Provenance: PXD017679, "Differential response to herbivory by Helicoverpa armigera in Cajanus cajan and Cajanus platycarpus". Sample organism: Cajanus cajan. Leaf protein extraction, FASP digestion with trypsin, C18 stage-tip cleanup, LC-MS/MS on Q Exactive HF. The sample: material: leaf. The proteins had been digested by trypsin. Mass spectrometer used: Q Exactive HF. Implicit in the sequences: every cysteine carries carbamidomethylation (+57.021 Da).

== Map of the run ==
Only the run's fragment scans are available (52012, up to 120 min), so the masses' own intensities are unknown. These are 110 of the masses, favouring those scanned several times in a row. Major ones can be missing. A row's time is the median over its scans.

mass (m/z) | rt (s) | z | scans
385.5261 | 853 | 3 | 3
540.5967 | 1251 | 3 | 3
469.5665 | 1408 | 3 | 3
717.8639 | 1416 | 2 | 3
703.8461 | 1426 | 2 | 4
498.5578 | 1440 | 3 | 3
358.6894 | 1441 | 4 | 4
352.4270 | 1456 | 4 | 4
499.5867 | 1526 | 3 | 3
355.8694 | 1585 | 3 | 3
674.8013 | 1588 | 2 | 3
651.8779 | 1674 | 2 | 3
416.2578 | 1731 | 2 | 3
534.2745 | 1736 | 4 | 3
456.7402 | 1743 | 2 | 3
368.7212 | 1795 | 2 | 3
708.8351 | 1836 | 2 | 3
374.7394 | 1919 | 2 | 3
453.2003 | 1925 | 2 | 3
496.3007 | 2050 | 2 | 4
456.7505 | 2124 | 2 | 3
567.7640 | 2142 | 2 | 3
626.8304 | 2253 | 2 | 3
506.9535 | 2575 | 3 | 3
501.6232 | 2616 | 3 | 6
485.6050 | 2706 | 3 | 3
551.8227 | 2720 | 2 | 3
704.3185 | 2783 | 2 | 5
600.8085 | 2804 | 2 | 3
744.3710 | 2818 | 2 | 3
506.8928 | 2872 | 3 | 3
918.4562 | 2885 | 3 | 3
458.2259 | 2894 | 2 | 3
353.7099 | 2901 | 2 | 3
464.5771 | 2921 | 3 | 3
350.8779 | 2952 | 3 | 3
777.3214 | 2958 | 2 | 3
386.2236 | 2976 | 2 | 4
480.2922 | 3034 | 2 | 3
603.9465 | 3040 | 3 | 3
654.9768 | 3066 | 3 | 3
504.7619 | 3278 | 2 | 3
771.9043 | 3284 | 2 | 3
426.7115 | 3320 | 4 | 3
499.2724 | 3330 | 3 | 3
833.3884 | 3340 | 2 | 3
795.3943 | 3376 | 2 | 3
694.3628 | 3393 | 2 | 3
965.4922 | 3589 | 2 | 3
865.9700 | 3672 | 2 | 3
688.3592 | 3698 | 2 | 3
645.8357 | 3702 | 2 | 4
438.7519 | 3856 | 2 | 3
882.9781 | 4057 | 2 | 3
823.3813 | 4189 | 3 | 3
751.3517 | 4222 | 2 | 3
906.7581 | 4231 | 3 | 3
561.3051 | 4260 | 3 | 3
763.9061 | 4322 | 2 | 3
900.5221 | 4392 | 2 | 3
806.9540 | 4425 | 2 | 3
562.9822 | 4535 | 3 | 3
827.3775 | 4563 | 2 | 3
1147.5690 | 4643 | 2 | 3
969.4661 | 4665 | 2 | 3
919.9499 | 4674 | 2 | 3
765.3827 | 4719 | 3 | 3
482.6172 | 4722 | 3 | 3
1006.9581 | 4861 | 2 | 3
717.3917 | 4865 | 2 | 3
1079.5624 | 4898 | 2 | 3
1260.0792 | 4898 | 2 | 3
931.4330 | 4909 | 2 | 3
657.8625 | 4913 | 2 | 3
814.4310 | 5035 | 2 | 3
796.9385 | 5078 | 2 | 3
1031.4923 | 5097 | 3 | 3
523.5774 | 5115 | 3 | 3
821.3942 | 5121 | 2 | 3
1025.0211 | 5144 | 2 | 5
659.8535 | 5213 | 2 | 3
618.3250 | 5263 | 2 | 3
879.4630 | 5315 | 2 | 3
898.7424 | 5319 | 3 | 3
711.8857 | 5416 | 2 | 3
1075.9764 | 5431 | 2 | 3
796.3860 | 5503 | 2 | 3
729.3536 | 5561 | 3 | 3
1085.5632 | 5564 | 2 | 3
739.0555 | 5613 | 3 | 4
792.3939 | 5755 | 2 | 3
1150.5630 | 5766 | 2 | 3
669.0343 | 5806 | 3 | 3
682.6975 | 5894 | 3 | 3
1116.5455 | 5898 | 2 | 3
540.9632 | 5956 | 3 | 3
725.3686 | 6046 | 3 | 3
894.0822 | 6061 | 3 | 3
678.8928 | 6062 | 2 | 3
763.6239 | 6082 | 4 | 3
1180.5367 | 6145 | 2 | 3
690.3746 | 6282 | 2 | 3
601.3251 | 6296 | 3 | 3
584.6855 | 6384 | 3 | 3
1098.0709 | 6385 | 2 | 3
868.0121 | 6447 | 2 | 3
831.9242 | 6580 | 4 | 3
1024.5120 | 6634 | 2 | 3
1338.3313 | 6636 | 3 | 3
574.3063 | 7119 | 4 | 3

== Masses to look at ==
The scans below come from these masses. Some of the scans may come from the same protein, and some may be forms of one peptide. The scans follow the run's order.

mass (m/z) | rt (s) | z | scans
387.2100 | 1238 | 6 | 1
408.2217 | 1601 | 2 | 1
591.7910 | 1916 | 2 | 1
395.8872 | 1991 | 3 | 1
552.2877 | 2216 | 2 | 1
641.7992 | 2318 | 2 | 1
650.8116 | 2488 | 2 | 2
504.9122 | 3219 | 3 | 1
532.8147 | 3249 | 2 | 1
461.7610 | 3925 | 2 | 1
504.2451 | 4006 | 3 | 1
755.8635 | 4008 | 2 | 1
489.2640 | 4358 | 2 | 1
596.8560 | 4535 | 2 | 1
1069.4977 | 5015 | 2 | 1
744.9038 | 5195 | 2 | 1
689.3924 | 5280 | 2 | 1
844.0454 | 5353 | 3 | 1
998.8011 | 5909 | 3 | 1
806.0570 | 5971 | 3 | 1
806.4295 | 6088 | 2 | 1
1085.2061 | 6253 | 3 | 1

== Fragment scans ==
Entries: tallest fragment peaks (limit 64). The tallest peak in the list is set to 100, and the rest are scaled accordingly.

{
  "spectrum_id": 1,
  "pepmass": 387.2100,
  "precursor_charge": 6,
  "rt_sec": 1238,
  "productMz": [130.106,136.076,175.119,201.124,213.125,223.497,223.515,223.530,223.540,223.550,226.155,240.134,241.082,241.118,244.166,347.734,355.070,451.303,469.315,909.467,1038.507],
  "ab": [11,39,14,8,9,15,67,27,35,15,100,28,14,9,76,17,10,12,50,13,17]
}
Top candidate: none found

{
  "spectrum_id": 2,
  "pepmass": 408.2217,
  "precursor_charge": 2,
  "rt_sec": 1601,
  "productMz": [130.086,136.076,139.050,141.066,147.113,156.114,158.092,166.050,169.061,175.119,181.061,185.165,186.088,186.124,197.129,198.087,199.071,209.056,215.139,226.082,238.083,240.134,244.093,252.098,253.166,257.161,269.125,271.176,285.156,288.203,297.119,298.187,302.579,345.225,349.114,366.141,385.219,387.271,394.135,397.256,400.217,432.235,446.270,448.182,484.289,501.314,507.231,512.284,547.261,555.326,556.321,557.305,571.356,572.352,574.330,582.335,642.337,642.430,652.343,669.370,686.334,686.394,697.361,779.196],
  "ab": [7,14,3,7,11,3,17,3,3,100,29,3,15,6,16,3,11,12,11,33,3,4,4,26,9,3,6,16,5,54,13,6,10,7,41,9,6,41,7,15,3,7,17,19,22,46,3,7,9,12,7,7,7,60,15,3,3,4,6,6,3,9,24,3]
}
Top candidate: no peptide assigned

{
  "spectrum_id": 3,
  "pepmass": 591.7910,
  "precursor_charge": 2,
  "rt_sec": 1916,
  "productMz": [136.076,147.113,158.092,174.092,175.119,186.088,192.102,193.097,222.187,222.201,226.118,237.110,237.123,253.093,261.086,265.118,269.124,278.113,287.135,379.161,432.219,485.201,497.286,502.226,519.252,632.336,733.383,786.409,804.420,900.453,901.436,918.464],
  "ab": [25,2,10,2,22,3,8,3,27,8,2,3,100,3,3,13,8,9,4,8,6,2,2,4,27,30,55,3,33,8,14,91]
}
Top candidate: TYNATISQER - 99%
Peak assignments: imm Y at 136.076, y1-NH3 at 158.092, y1 at 175.119, NA internal at 186.088, a2 at 237.123, b2 at 265.118, YN internal at 278.113, y2-NH3 at 287.135, b3 at 379.161, y3 at 432.219, y4-NH3 at 502.226, y4 at 519.252, y5 at 632.336, y6 at 733.383, y7-H2O at 786.409, y7 at 804.420, y8-H2O at 900.453, y8-NH3 at 901.436, y8 at 918.464

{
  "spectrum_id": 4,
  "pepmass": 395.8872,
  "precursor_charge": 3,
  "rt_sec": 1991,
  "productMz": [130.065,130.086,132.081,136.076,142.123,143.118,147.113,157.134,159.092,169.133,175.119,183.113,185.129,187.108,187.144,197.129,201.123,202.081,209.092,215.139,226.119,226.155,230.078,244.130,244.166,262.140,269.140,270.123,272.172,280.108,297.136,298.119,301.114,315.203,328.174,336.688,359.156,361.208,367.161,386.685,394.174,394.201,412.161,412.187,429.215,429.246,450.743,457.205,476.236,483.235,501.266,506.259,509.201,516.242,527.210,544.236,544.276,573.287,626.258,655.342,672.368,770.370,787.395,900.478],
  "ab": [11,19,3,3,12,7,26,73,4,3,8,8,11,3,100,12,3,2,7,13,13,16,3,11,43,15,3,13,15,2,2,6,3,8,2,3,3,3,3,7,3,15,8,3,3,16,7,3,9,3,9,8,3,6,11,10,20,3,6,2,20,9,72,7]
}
Top candidate: ALTIDKDNAPK - 99%
Peak assignments: y1-NH3 at 130.086, y1 at 147.113, a2 at 157.134, b2 at 185.129, LT-CO internal at 187.144, LT-H2O internal at 197.129, DN-CO internal at 202.081, LT internal at 215.139, y2-H2O at 226.155, DN internal at 230.078, DK internal at 244.130, y2 at 244.166, DNA internal at 301.114, y3 at 315.203, y6-NH3 2+ at 328.174, y6 2+ at 336.688, DKD internal at 359.156, y7 2+ at 394.201, y4 at 429.246, y8 2+ at 450.743, y9 2+ at 501.266, y5 at 544.276, y6-NH3 at 655.342, y6 at 672.368, y7-NH3 at 770.370, y7 at 787.395, y8 at 900.478

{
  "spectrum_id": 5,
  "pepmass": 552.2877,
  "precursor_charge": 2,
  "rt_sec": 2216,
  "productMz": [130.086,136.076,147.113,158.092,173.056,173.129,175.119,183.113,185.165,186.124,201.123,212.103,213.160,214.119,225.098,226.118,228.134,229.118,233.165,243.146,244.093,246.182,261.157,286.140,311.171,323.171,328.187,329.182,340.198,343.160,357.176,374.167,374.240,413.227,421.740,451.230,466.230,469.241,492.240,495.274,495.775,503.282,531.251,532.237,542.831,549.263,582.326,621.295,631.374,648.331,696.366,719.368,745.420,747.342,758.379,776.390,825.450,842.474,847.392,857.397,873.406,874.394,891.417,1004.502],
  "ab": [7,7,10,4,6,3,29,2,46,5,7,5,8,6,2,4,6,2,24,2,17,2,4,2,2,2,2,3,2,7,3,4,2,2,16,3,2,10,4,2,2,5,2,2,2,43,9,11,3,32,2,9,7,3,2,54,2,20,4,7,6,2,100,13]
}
Top candidate: VLDGAVGTTDR - 99%
Peak assignments: y1-NH3 at 158.092, DG internal at 173.056, y1 at 175.119, a2 at 185.165, LD-CO internal at 201.123, b2 at 213.160, GAV internal at 228.134, LD internal at 229.118, DGA internal at 244.093, LDG internal at 286.140, b3 at 328.187, AVGT internal at 329.182, DGAV internal at 343.160, LDGA internal at 357.176, y3-NH3 at 374.167, y4 at 492.240, y5-H2O at 531.251, y5-NH3 at 532.237, y5 at 549.263, y6 at 648.331, y7 at 719.368, y8-H2O at 758.379, y8 at 776.390, y9-H2O at 873.406, y9-NH3 at 874.394, y9 at 891.417, y10 at 1004.502

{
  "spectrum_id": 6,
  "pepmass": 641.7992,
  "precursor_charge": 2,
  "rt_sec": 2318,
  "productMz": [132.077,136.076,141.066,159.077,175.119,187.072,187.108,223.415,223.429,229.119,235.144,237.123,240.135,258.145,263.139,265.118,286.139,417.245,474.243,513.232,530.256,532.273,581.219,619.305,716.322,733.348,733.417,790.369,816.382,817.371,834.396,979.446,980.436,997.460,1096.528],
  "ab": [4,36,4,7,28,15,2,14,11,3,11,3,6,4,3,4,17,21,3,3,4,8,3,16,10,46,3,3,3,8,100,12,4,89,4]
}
Top candidate: ADVYTNSDIER - 99%
Peak assignments: imm Y at 136.076, a2 at 159.077, y1 at 175.119, b2 at 187.072, DI internal at 229.119, VY-CO internal at 235.144, YT-CO internal at 237.123, a3 at 258.145, VY internal at 263.139, YT internal at 265.118, b3 at 286.139, y3 at 417.245, y4 at 532.273, y5 at 619.305, y6-NH3 at 716.322, y6 at 733.348, y7-H2O at 816.382, y7-NH3 at 817.371, y7 at 834.396, b9 at 979.446, y8-NH3 at 980.436, y8 at 997.460, y9 at 1096.528

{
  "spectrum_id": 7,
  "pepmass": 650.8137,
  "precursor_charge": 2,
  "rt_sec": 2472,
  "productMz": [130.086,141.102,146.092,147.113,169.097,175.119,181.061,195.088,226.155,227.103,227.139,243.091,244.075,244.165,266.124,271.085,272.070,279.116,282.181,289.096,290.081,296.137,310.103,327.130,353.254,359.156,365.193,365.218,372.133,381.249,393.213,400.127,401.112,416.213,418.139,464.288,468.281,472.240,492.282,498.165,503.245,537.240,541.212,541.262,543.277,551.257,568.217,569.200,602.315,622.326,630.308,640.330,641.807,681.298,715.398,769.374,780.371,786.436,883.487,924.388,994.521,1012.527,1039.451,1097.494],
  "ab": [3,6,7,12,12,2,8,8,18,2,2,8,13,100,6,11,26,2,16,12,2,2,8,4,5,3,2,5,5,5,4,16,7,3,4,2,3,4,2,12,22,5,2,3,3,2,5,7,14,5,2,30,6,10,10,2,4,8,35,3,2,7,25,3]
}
Top candidate: QCEPALVSGDPK - 99%
Peak assignments: y1-NH3 at 130.086, PA-CO internal at 141.102, y1 at 147.113, PA internal at 169.097, y2-H2O at 226.155, EP internal at 227.103, y2-NH3 at 227.139, y2 at 244.165, b2-H2O at 271.085, b2-NH3 at 272.070, PAL internal at 282.181, b2 at 289.096, CE internal at 290.081, VSGD internal at 359.156, PALV internal at 381.249, b3-H2O at 400.127, b3-NH3 at 401.112, y4 at 416.213, b3 at 418.139, PALVS internal at 468.281, b4-NH3 at 498.165, y5 at 503.245, b5-H2O at 568.217, b5-NH3 at 569.200, y6 at 602.315, precursor-H2O 2+ at 641.807, b6-H2O at 681.298, y7 at 715.398, b7-H2O at 780.371, y8 at 786.436, y9 at 883.487, y10-H2O at 994.521, y10 at 1012.527, b10-H2O at 1039.451

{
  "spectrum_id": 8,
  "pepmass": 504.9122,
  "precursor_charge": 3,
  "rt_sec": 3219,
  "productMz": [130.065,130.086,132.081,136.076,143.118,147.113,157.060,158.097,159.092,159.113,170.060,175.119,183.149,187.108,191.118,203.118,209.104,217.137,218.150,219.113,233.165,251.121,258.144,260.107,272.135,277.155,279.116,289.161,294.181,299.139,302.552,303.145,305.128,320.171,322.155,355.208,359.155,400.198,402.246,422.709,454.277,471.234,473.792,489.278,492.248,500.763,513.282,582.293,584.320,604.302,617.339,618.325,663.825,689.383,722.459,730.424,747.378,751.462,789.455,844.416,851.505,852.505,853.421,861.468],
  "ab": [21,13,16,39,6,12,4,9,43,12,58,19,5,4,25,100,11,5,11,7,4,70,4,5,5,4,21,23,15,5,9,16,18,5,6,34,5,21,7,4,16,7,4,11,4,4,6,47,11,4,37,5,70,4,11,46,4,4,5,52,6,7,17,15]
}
Top candidate: WYYRPEESIGGR - 99%
Peak assignments: imm Y at 136.076, imm W at 159.092, y1 at 175.119, SIG internal at 258.144, y3-NH3 at 272.135, y3 at 289.161, a2 at 322.155, y4 at 402.246, y8 2+ at 422.709, y5 at 489.278, y9-NH3 2+ at 492.248, y9 2+ at 500.763, y10 2+ at 582.293, y6 at 618.325, y11 2+ at 663.825, y8 at 844.416

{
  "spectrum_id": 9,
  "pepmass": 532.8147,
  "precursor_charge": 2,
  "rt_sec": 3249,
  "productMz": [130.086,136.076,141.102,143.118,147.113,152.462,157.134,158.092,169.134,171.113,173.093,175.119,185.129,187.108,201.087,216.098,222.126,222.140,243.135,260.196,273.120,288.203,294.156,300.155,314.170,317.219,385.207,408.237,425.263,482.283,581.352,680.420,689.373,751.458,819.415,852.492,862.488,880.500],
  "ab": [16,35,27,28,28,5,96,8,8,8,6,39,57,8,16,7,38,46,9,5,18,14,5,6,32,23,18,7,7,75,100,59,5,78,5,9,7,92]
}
Top candidate: ALEAVVGHLR - 99%
Peak assignments: AV-CO internal at 143.118, a2 at 157.134, y1-NH3 at 158.092, AV internal at 171.113, EA-CO internal at 173.093, y1 at 175.119, b2 at 185.129, EA internal at 201.087, LE internal at 243.135, y2 at 288.203, VGH internal at 294.156, EAV internal at 300.155, b3 at 314.170, b4 at 385.207, y3-NH3 at 408.237, y3 at 425.263, y4 at 482.283, y5 at 581.352, y6 at 680.420, y7 at 751.458, y8-H2O at 862.488, y8 at 880.500

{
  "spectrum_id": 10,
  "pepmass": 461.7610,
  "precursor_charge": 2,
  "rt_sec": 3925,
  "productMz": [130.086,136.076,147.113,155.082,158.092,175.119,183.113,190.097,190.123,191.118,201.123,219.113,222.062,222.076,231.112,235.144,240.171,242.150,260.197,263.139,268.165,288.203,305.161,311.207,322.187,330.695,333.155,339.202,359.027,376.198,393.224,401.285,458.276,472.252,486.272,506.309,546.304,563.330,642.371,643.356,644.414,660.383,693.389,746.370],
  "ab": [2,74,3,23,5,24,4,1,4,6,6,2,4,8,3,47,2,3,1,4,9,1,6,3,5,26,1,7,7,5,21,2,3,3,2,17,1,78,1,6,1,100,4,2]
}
Top candidate: YVPGIAFR - 99%
Peak assignments: imm Y at 136.076, PG internal at 155.082, y1-NH3 at 158.092, y1 at 175.119, AF-CO internal at 191.118, AF internal at 219.113, a2 at 235.144, GIA internal at 242.150, b2 at 263.139, PGI internal at 268.165, y2-NH3 at 305.161, y2 at 322.187, y6 2+ at 330.695, PGIA internal at 339.202, y3-NH3 at 376.198, y3 at 393.224, PGIAF internal at 486.272, y4 at 506.309, y5-NH3 at 546.304, y5 at 563.330, y6-NH3 at 643.356, y6 at 660.383

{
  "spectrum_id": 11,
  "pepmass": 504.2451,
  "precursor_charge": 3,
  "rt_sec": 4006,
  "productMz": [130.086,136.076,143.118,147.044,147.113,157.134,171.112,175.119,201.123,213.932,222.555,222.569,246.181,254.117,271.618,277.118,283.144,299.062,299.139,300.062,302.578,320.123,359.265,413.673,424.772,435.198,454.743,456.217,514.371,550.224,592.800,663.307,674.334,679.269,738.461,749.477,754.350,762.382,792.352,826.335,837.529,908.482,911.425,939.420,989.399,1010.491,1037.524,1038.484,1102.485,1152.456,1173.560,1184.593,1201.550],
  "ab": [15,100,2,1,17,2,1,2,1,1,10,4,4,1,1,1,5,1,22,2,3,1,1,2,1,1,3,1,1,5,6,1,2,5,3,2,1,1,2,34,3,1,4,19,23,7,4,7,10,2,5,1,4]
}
Top candidate: YYFEDRYDLVK - 99%
Peak assignments: y1-NH3 at 130.086, imm Y at 136.076, y1 at 147.113, y2 at 246.181, FE internal at 277.118, a2 at 299.139, y3 at 359.265, DRY internal at 435.198, y7 2+ at 454.743, DRYD internal at 550.224, y9 2+ at 592.800, y10 2+ at 674.334, y7 at 908.482, y8 at 1037.524, b8 at 1152.456, y9 at 1184.593

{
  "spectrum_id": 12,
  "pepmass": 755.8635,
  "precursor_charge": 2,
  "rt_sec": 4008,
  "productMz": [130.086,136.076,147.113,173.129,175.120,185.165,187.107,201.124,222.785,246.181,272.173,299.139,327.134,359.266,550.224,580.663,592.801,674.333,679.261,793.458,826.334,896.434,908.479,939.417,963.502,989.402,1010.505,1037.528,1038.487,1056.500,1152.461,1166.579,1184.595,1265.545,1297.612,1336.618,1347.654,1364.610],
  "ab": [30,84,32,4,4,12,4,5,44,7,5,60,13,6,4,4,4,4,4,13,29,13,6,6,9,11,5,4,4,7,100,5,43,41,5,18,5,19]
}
The same neutral mass as scan 11, in a different charge state and at about the same time. Shared peaks include that scan's y1, y2, y3, y7, y8, y9, y9 2+ and y10 2+.
Top candidate: YYFEDRYDLVK - 99%
Peak assignments: y1-NH3 at 130.086, imm Y at 136.076, y1 at 147.113, y2 at 246.181, a2 at 299.139, b2 at 327.134, y3 at 359.266, DRYD internal at 550.224, y9 2+ at 592.801, y10 2+ at 674.333, y6 at 793.458, y7 at 908.479, y8 at 1037.528, b8 at 1152.461, y9-H2O at 1166.579, y9 at 1184.595, b9 at 1265.545, a10 at 1336.618, y10 at 1347.654, b10 at 1364.610

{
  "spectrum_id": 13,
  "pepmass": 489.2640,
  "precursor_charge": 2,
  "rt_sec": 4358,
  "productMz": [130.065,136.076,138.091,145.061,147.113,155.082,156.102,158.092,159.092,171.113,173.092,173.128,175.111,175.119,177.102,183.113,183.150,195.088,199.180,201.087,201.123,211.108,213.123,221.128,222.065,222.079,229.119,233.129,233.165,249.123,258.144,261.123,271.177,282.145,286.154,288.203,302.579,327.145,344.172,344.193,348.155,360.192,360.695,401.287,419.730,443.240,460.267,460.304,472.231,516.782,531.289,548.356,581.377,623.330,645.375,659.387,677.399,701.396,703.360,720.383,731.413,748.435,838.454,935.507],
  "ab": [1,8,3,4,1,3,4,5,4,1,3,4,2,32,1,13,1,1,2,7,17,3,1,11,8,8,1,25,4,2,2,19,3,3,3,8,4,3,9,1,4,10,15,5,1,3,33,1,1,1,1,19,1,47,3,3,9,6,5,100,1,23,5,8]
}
Top candidate: SGLPYVWR - 99%
Peak assignments: imm Y at 136.076, b2 at 145.061, y1-NH3 at 158.092, imm W at 159.092, GL internal at 171.113, y1 at 175.119, PY-CO internal at 233.129, b3 at 258.144, PY internal at 261.123, VW internal at 286.154, y2-NH3 at 344.172, PYV internal at 360.192, y5 2+ at 360.695, y3-NH3 at 443.240, y3 at 460.267, y4 at 623.330, y5-NH3 at 703.360, y5 at 720.383
Another precursor seems to contribute: EVAEFILR [z=2] - b2 at 229.119, y2 at 288.203, y3 at 401.287, y4 at 548.356, y5 at 677.399, y6 at 748.435

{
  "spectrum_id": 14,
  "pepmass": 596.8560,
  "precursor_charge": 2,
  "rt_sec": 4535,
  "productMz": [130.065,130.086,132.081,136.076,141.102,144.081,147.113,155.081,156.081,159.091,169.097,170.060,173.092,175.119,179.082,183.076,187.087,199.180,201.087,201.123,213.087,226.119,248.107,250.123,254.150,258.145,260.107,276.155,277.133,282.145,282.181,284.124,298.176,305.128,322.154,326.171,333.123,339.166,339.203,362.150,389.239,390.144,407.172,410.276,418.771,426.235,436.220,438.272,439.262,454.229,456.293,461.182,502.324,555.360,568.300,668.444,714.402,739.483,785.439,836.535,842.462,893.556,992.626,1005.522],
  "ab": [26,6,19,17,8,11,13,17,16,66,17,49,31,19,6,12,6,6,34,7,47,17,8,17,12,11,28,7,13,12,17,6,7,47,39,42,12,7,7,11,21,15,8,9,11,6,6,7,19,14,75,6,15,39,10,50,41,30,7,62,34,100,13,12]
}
Top candidate: EAVGPALVPALR - 99%
Peak assignments: a2 at 173.092, y1 at 175.119, b2-H2O at 183.076, b2 at 201.087, GPA internal at 226.119, VGP internal at 254.150, b3-H2O at 282.145, PAL internal at 282.181, b4-H2O at 339.166, GPAL internal at 339.203, y8 2+ at 418.771, a5 at 426.235, b5-H2O at 436.220, y4-NH3 at 439.262, b5 at 454.229, y4 at 456.293, y5 at 555.360, y6 at 668.444, y7 at 739.483, y8 at 836.535, y9 at 893.556, y10 at 992.626
Another precursor seems to contribute: WYGAPDILEK [z=2] - y1 at 147.113, y2 at 276.155, y3 at 389.239, b3 at 407.172, y4 at 502.324, y6 at 714.402, y7 at 785.439, y8 at 842.462, y9 at 1005.522

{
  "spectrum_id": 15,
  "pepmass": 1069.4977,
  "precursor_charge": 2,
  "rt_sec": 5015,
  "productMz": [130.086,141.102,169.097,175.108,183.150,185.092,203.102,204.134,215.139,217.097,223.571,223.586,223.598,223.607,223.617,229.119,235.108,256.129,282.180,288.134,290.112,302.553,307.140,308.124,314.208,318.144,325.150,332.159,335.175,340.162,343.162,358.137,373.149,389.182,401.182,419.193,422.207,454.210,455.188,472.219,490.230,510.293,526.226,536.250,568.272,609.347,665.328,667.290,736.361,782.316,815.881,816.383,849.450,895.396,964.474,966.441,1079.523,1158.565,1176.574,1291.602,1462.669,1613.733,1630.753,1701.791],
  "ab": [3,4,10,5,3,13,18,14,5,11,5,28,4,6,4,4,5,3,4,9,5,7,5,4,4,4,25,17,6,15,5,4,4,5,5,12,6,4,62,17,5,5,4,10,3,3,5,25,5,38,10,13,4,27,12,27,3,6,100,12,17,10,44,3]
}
Top candidate: TTFSAPAGNDPLALDMNSMGK - 99%
Peak assignments: y1-NH3 at 130.086, AP-CO internal at 141.102, AP internal at 169.097, a2 at 175.108, b2-H2O at 185.092, b2 at 203.102, y2 at 204.134, FS-H2O internal at 217.097, LD internal at 229.119, FS internal at 235.108, SAP internal at 256.129, PLA internal at 282.180, b3-H2O at 332.159, y3 at 335.175, PAGN internal at 340.162, AGND internal at 358.137, b4-H2O at 419.193, y4 at 422.207, PAGND internal at 455.188, b5-H2O at 490.230, PLALD internal at 510.293, y5 at 536.250, y6 at 667.290, y7 at 782.316, y16 2+ at 815.881, y16 2+ 13C at 816.383, y8 at 895.396, y9 at 966.441, y10 at 1079.523, y11-H2O at 1158.565, y11 at 1176.574, y12 at 1291.602, y14 at 1462.669, y16-NH3 at 1613.733, y16 at 1630.753, y17 at 1701.791

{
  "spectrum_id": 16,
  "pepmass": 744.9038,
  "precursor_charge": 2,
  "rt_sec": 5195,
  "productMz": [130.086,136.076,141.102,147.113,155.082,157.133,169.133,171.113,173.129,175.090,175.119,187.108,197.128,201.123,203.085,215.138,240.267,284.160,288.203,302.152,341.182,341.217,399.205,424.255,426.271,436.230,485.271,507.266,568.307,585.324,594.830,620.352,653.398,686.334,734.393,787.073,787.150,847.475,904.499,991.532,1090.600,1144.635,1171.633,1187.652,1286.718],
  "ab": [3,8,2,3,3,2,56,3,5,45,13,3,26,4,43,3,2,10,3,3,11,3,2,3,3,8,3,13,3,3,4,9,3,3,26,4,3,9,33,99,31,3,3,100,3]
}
Top candidate: AMVPVSGINIAFNR - 99%
Peak assignments: VP-CO internal at 169.133, GI internal at 171.113, a2 at 175.090, y1 at 175.119, VS internal at 187.108, VP internal at 197.128, b2 at 203.085, PVS internal at 284.160, b3 at 302.152, PVSG internal at 341.182, INI internal at 341.217, b4 at 399.205, y3 at 436.230, y4 at 507.266, PVSGIN internal at 568.307, y11-H2O 2+ at 585.324, y5 at 620.352, y6 at 734.393, y7 at 847.475, y8 at 904.499, y9 at 991.532, y10 at 1090.600, y11 at 1187.652, y12 at 1286.718

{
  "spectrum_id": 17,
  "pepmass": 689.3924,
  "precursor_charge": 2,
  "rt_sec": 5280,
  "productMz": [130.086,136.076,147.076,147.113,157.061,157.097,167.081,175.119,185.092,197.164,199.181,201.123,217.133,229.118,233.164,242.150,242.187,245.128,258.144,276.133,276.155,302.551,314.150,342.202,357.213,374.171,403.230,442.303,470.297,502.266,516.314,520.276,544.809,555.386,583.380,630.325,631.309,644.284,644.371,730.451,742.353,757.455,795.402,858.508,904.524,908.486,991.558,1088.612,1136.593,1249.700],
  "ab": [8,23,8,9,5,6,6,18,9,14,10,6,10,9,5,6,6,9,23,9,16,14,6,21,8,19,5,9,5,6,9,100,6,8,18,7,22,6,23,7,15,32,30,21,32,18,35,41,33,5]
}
Top candidate: KLDLIFQPFEK - 99%
Peak assignments: y1-NH3 at 130.086, y1 at 147.113, LD-CO internal at 201.123, PF-CO internal at 217.133, LD internal at 229.118, b2 at 242.187, PF internal at 245.128, y2-H2O at 258.144, FQ internal at 276.133, y2 at 276.155, LDL internal at 342.202, b3 at 357.213, PFE internal at 374.171, a4 at 442.303, b4 at 470.297, y4-H2O at 502.266, y4 at 520.276, a5 at 555.386, b5 at 583.380, y5-H2O at 630.325, y5-NH3 at 631.309, b6 at 730.451, y6 at 795.402, b7 at 858.508, y7 at 908.486, y9 at 1136.593

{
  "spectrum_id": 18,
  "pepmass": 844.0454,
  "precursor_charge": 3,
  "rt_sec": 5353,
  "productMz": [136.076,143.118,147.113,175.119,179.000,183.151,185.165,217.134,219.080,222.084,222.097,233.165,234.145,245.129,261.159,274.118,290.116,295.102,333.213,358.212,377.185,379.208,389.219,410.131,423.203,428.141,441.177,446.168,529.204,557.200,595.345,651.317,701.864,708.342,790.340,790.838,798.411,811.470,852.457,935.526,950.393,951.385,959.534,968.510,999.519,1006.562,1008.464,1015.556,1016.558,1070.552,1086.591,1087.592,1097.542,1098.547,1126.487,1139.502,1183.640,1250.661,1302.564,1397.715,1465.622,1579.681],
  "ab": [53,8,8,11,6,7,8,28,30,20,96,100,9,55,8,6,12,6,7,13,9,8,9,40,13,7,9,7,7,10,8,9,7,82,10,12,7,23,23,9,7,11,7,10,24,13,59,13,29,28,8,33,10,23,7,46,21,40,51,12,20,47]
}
Top candidate: FIQN(+0.98)GGSFVNYYMYHGGTNFGR - 90%
Peak assignments: imm Y at 136.076, y1 at 175.119, a2 at 233.165, b2 at 261.159, y3 at 379.208, b3 at 389.219, y8 2+ at 423.203, NYY internal at 441.177, y6 at 651.317, y7 at 708.342, y13 2+ at 790.340, y13 2+ 13C at 790.838, y9 at 1008.464, y20-H2O 2+ at 1126.487, y10 at 1139.502, y11 at 1302.564, y12 at 1465.622, y13 at 1579.681

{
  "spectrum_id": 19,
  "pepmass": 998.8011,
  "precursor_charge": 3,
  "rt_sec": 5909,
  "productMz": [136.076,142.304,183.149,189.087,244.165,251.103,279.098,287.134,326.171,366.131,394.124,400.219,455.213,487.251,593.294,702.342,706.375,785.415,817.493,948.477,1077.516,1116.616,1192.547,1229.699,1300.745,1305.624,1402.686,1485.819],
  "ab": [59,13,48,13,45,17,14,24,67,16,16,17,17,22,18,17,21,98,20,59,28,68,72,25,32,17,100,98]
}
Top candidate: TSSGLFIATSYDYDAPLDEYGLQNEPK - 90%
Peak assignments: imm Y at 136.076, b2 at 189.087, y2 at 244.165, SY internal at 251.103, YD internal at 279.098, PLD internal at 326.171, SYD internal at 366.131, DYD internal at 394.124, PLDE internal at 455.213, y4 at 487.251, b6 at 593.294, b7 at 706.375, y7 at 785.415, y8 at 948.477, y9 at 1077.516, y10 at 1192.547, y11 at 1305.624, y12 at 1402.686
Another precursor seems to contribute: SAQLIGQAIANNPAFITLR [z=2] - b3 at 287.134, b4 at 400.219, y7 at 817.493, y10 at 1116.616, y11 at 1229.699, y14 at 1485.819

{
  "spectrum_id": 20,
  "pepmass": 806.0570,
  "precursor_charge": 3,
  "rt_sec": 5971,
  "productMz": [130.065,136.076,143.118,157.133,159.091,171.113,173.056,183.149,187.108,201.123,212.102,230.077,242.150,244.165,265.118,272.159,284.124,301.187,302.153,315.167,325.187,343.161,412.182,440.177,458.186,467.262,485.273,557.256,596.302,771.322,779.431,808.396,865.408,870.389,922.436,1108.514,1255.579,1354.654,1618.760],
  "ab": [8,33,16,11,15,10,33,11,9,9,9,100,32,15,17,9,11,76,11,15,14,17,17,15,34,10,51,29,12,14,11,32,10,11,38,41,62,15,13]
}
Top candidate: DGGLDVIQTYVFWNGHEPSPGK - 99%
Peak assignments: imm Y at 136.076, GL-CO internal at 143.118, imm W at 159.091, GL internal at 171.113, b2 at 173.056, y2-NH3 at 187.108, b3 at 230.077, IQ internal at 242.150, TY internal at 265.118, y3 at 301.187, a4 at 315.167, b4 at 343.161, b5-H2O at 440.177, b5 at 458.186, y5-H2O at 467.262, y5 at 485.273, b6 at 557.256, y6-H2O at 596.302, y8 at 808.396, y15-NH3 2+ at 865.408, y9 at 922.436, y10 at 1108.514, y11 at 1255.579, y12 at 1354.654, y14 at 1618.760

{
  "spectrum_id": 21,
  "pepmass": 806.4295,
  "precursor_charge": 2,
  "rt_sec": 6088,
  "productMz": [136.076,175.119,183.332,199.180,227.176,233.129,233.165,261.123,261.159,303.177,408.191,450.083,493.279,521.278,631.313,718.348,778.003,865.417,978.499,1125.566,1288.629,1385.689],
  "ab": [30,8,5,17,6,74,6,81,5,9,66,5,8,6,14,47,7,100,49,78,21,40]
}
Top candidate: LIPYFIFSAQEGAR - 99%
Peak assignments: imm Y at 136.076, y1 at 175.119, a2 at 199.180, b2 at 227.176, PY-CO internal at 233.129, FI-CO internal at 233.165, PY internal at 261.123, FI internal at 261.159, y3 at 303.177, PYF internal at 408.191, IPYF internal at 521.278, y6 at 631.313, y7 at 718.348, y8 at 865.417, y9 at 978.499, y10 at 1125.566, y11 at 1288.629, y12 at 1385.689

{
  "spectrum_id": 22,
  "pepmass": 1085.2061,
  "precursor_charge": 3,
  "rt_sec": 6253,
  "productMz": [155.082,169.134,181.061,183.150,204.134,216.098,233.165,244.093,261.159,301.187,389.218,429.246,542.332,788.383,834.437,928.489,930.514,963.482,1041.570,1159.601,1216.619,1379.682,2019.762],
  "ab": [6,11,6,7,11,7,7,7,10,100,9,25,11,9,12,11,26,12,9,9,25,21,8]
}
Top candidate: LFQSQGGPIIMSQIENEYGPVEYEIGAPGK isolated at M+2 - 90%
Peak assignments: GP internal at 155.082, y2 at 204.134, QS internal at 216.098, a2 at 233.165, EN internal at 244.093, b2 at 261.159, y3 at 301.187, b3 at 389.218, y5 at 429.246, y6 at 542.332, y8 at 834.437, b9 at 928.489, y9 at 963.482, b10 at 1041.570, y11 at 1159.601, y12 at 1216.619, y13 at 1379.682

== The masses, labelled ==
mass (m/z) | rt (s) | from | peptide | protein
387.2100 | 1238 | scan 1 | unknown | -
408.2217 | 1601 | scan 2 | unknown | -
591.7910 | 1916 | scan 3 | TYNATISQER | Poly(RC)-binding protein 3 (A0A151SRS0)
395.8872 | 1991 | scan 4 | ALTIDKDNAPK | 3-hydroxyisobutyryl-CoA hydrolase (A0A151SBT5)
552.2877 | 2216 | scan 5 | VLDGAVGTTDR | Poly(RC)-binding protein 3 (A0A151SRS0)
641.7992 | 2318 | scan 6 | ADVYTNSDIER | UDP-arabinopyranose mutase (A0A151RYJ5)
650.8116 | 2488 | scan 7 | QCEPALVSGDPK | Beta-galactosidase (A0A151SX02)
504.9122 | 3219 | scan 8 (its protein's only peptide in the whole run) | WYYRPEESIGGR | BAH and coiled-coil domain-containing protein 1 (A0A151RDE4) (rests on one peptide)
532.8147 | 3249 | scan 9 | ALEAVVGHLR | Poly(RC)-binding protein 3 (A0A151SRS0)
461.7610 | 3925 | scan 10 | YVPGIAFR | Beta-galactosidase (A0A151SX02)
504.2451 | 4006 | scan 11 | YYFEDRYDLVK | Beta-galactosidase (A0A151SX02)
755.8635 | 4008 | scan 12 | YYFEDRYDLVK | Beta-galactosidase (A0A151SX02)
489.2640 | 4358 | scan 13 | SGLPYVWR | UDP-arabinopyranose mutase (A0A151RYJ5)
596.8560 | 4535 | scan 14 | EAVGPALVPALR | UDP-arabinopyranose mutase (A0A151RYJ5)
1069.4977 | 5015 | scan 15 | TTFSAPAGNDPLALDMNSMGK | Beta-galactosidase (A0A151SX02)
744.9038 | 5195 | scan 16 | AMVPVSGINIAFNR | UDP-arabinopyranose mutase (A0A151RYJ5)
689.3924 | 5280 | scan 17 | KLDLIFQPFEK | 3-hydroxyisobutyryl-CoA hydrolase (A0A151SBT5)
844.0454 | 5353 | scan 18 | FIQN(+0.98)GGSFVNYYMYHGGTNFGR | Beta-galactosidase (A0A151SX02)
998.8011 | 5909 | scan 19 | TSSGLFIATSYDYDAPLDEYGLQNEPK | Beta-galactosidase (A0A151SX02)
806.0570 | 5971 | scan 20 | DGGLDVIQTYVFWNGHEPSPGK | Beta-galactosidase (A0A151SX02)
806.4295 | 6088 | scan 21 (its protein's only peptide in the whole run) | LIPYFIFSAQEGAR | Retinol dehydrogenase 12 (A0A151T3P7) (rests on one peptide)
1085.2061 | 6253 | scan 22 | LFQSQGGPIIMSQIENEYGPVEYEIGAPGK isolated at M+2 | Beta-galactosidase (A0A151SX02) (or a close relative)

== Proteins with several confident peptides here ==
- Scans 3, 5 and 9: 3 peptides of Poly(RC)-binding protein 3 (KK1_003791, A0A151SRS0). These scans cover residues 83-93, 231-240 and 255-264 of its 465 residues.
- Scans 4 and 17: 2 peptides of 3-hydroxyisobutyryl-CoA hydrolase (KK1_025886, A0A151SBT5). These scans cover residues 325-335 and 348-358 of its 385 residues.
- Scans 6, 13, 14 and 16: 4 peptides of UDP-arabinopyranose mutase (KK1_030734, A0A151RYJ5). These scans cover residues 58-68, 200-225 and 259-266 of its 347 residues.
- Scans 7, 10, 11, 12, 15, 18, 19, 20 and 22: 8 peptides of Beta-galactosidase (KK1_014743, A0A151SX02). These scans cover residues 54-86, 121-128, 154-183, 267-315, 328-339 and 609-629 of its 711 residues. 1 of the peptides could also come from a close relative.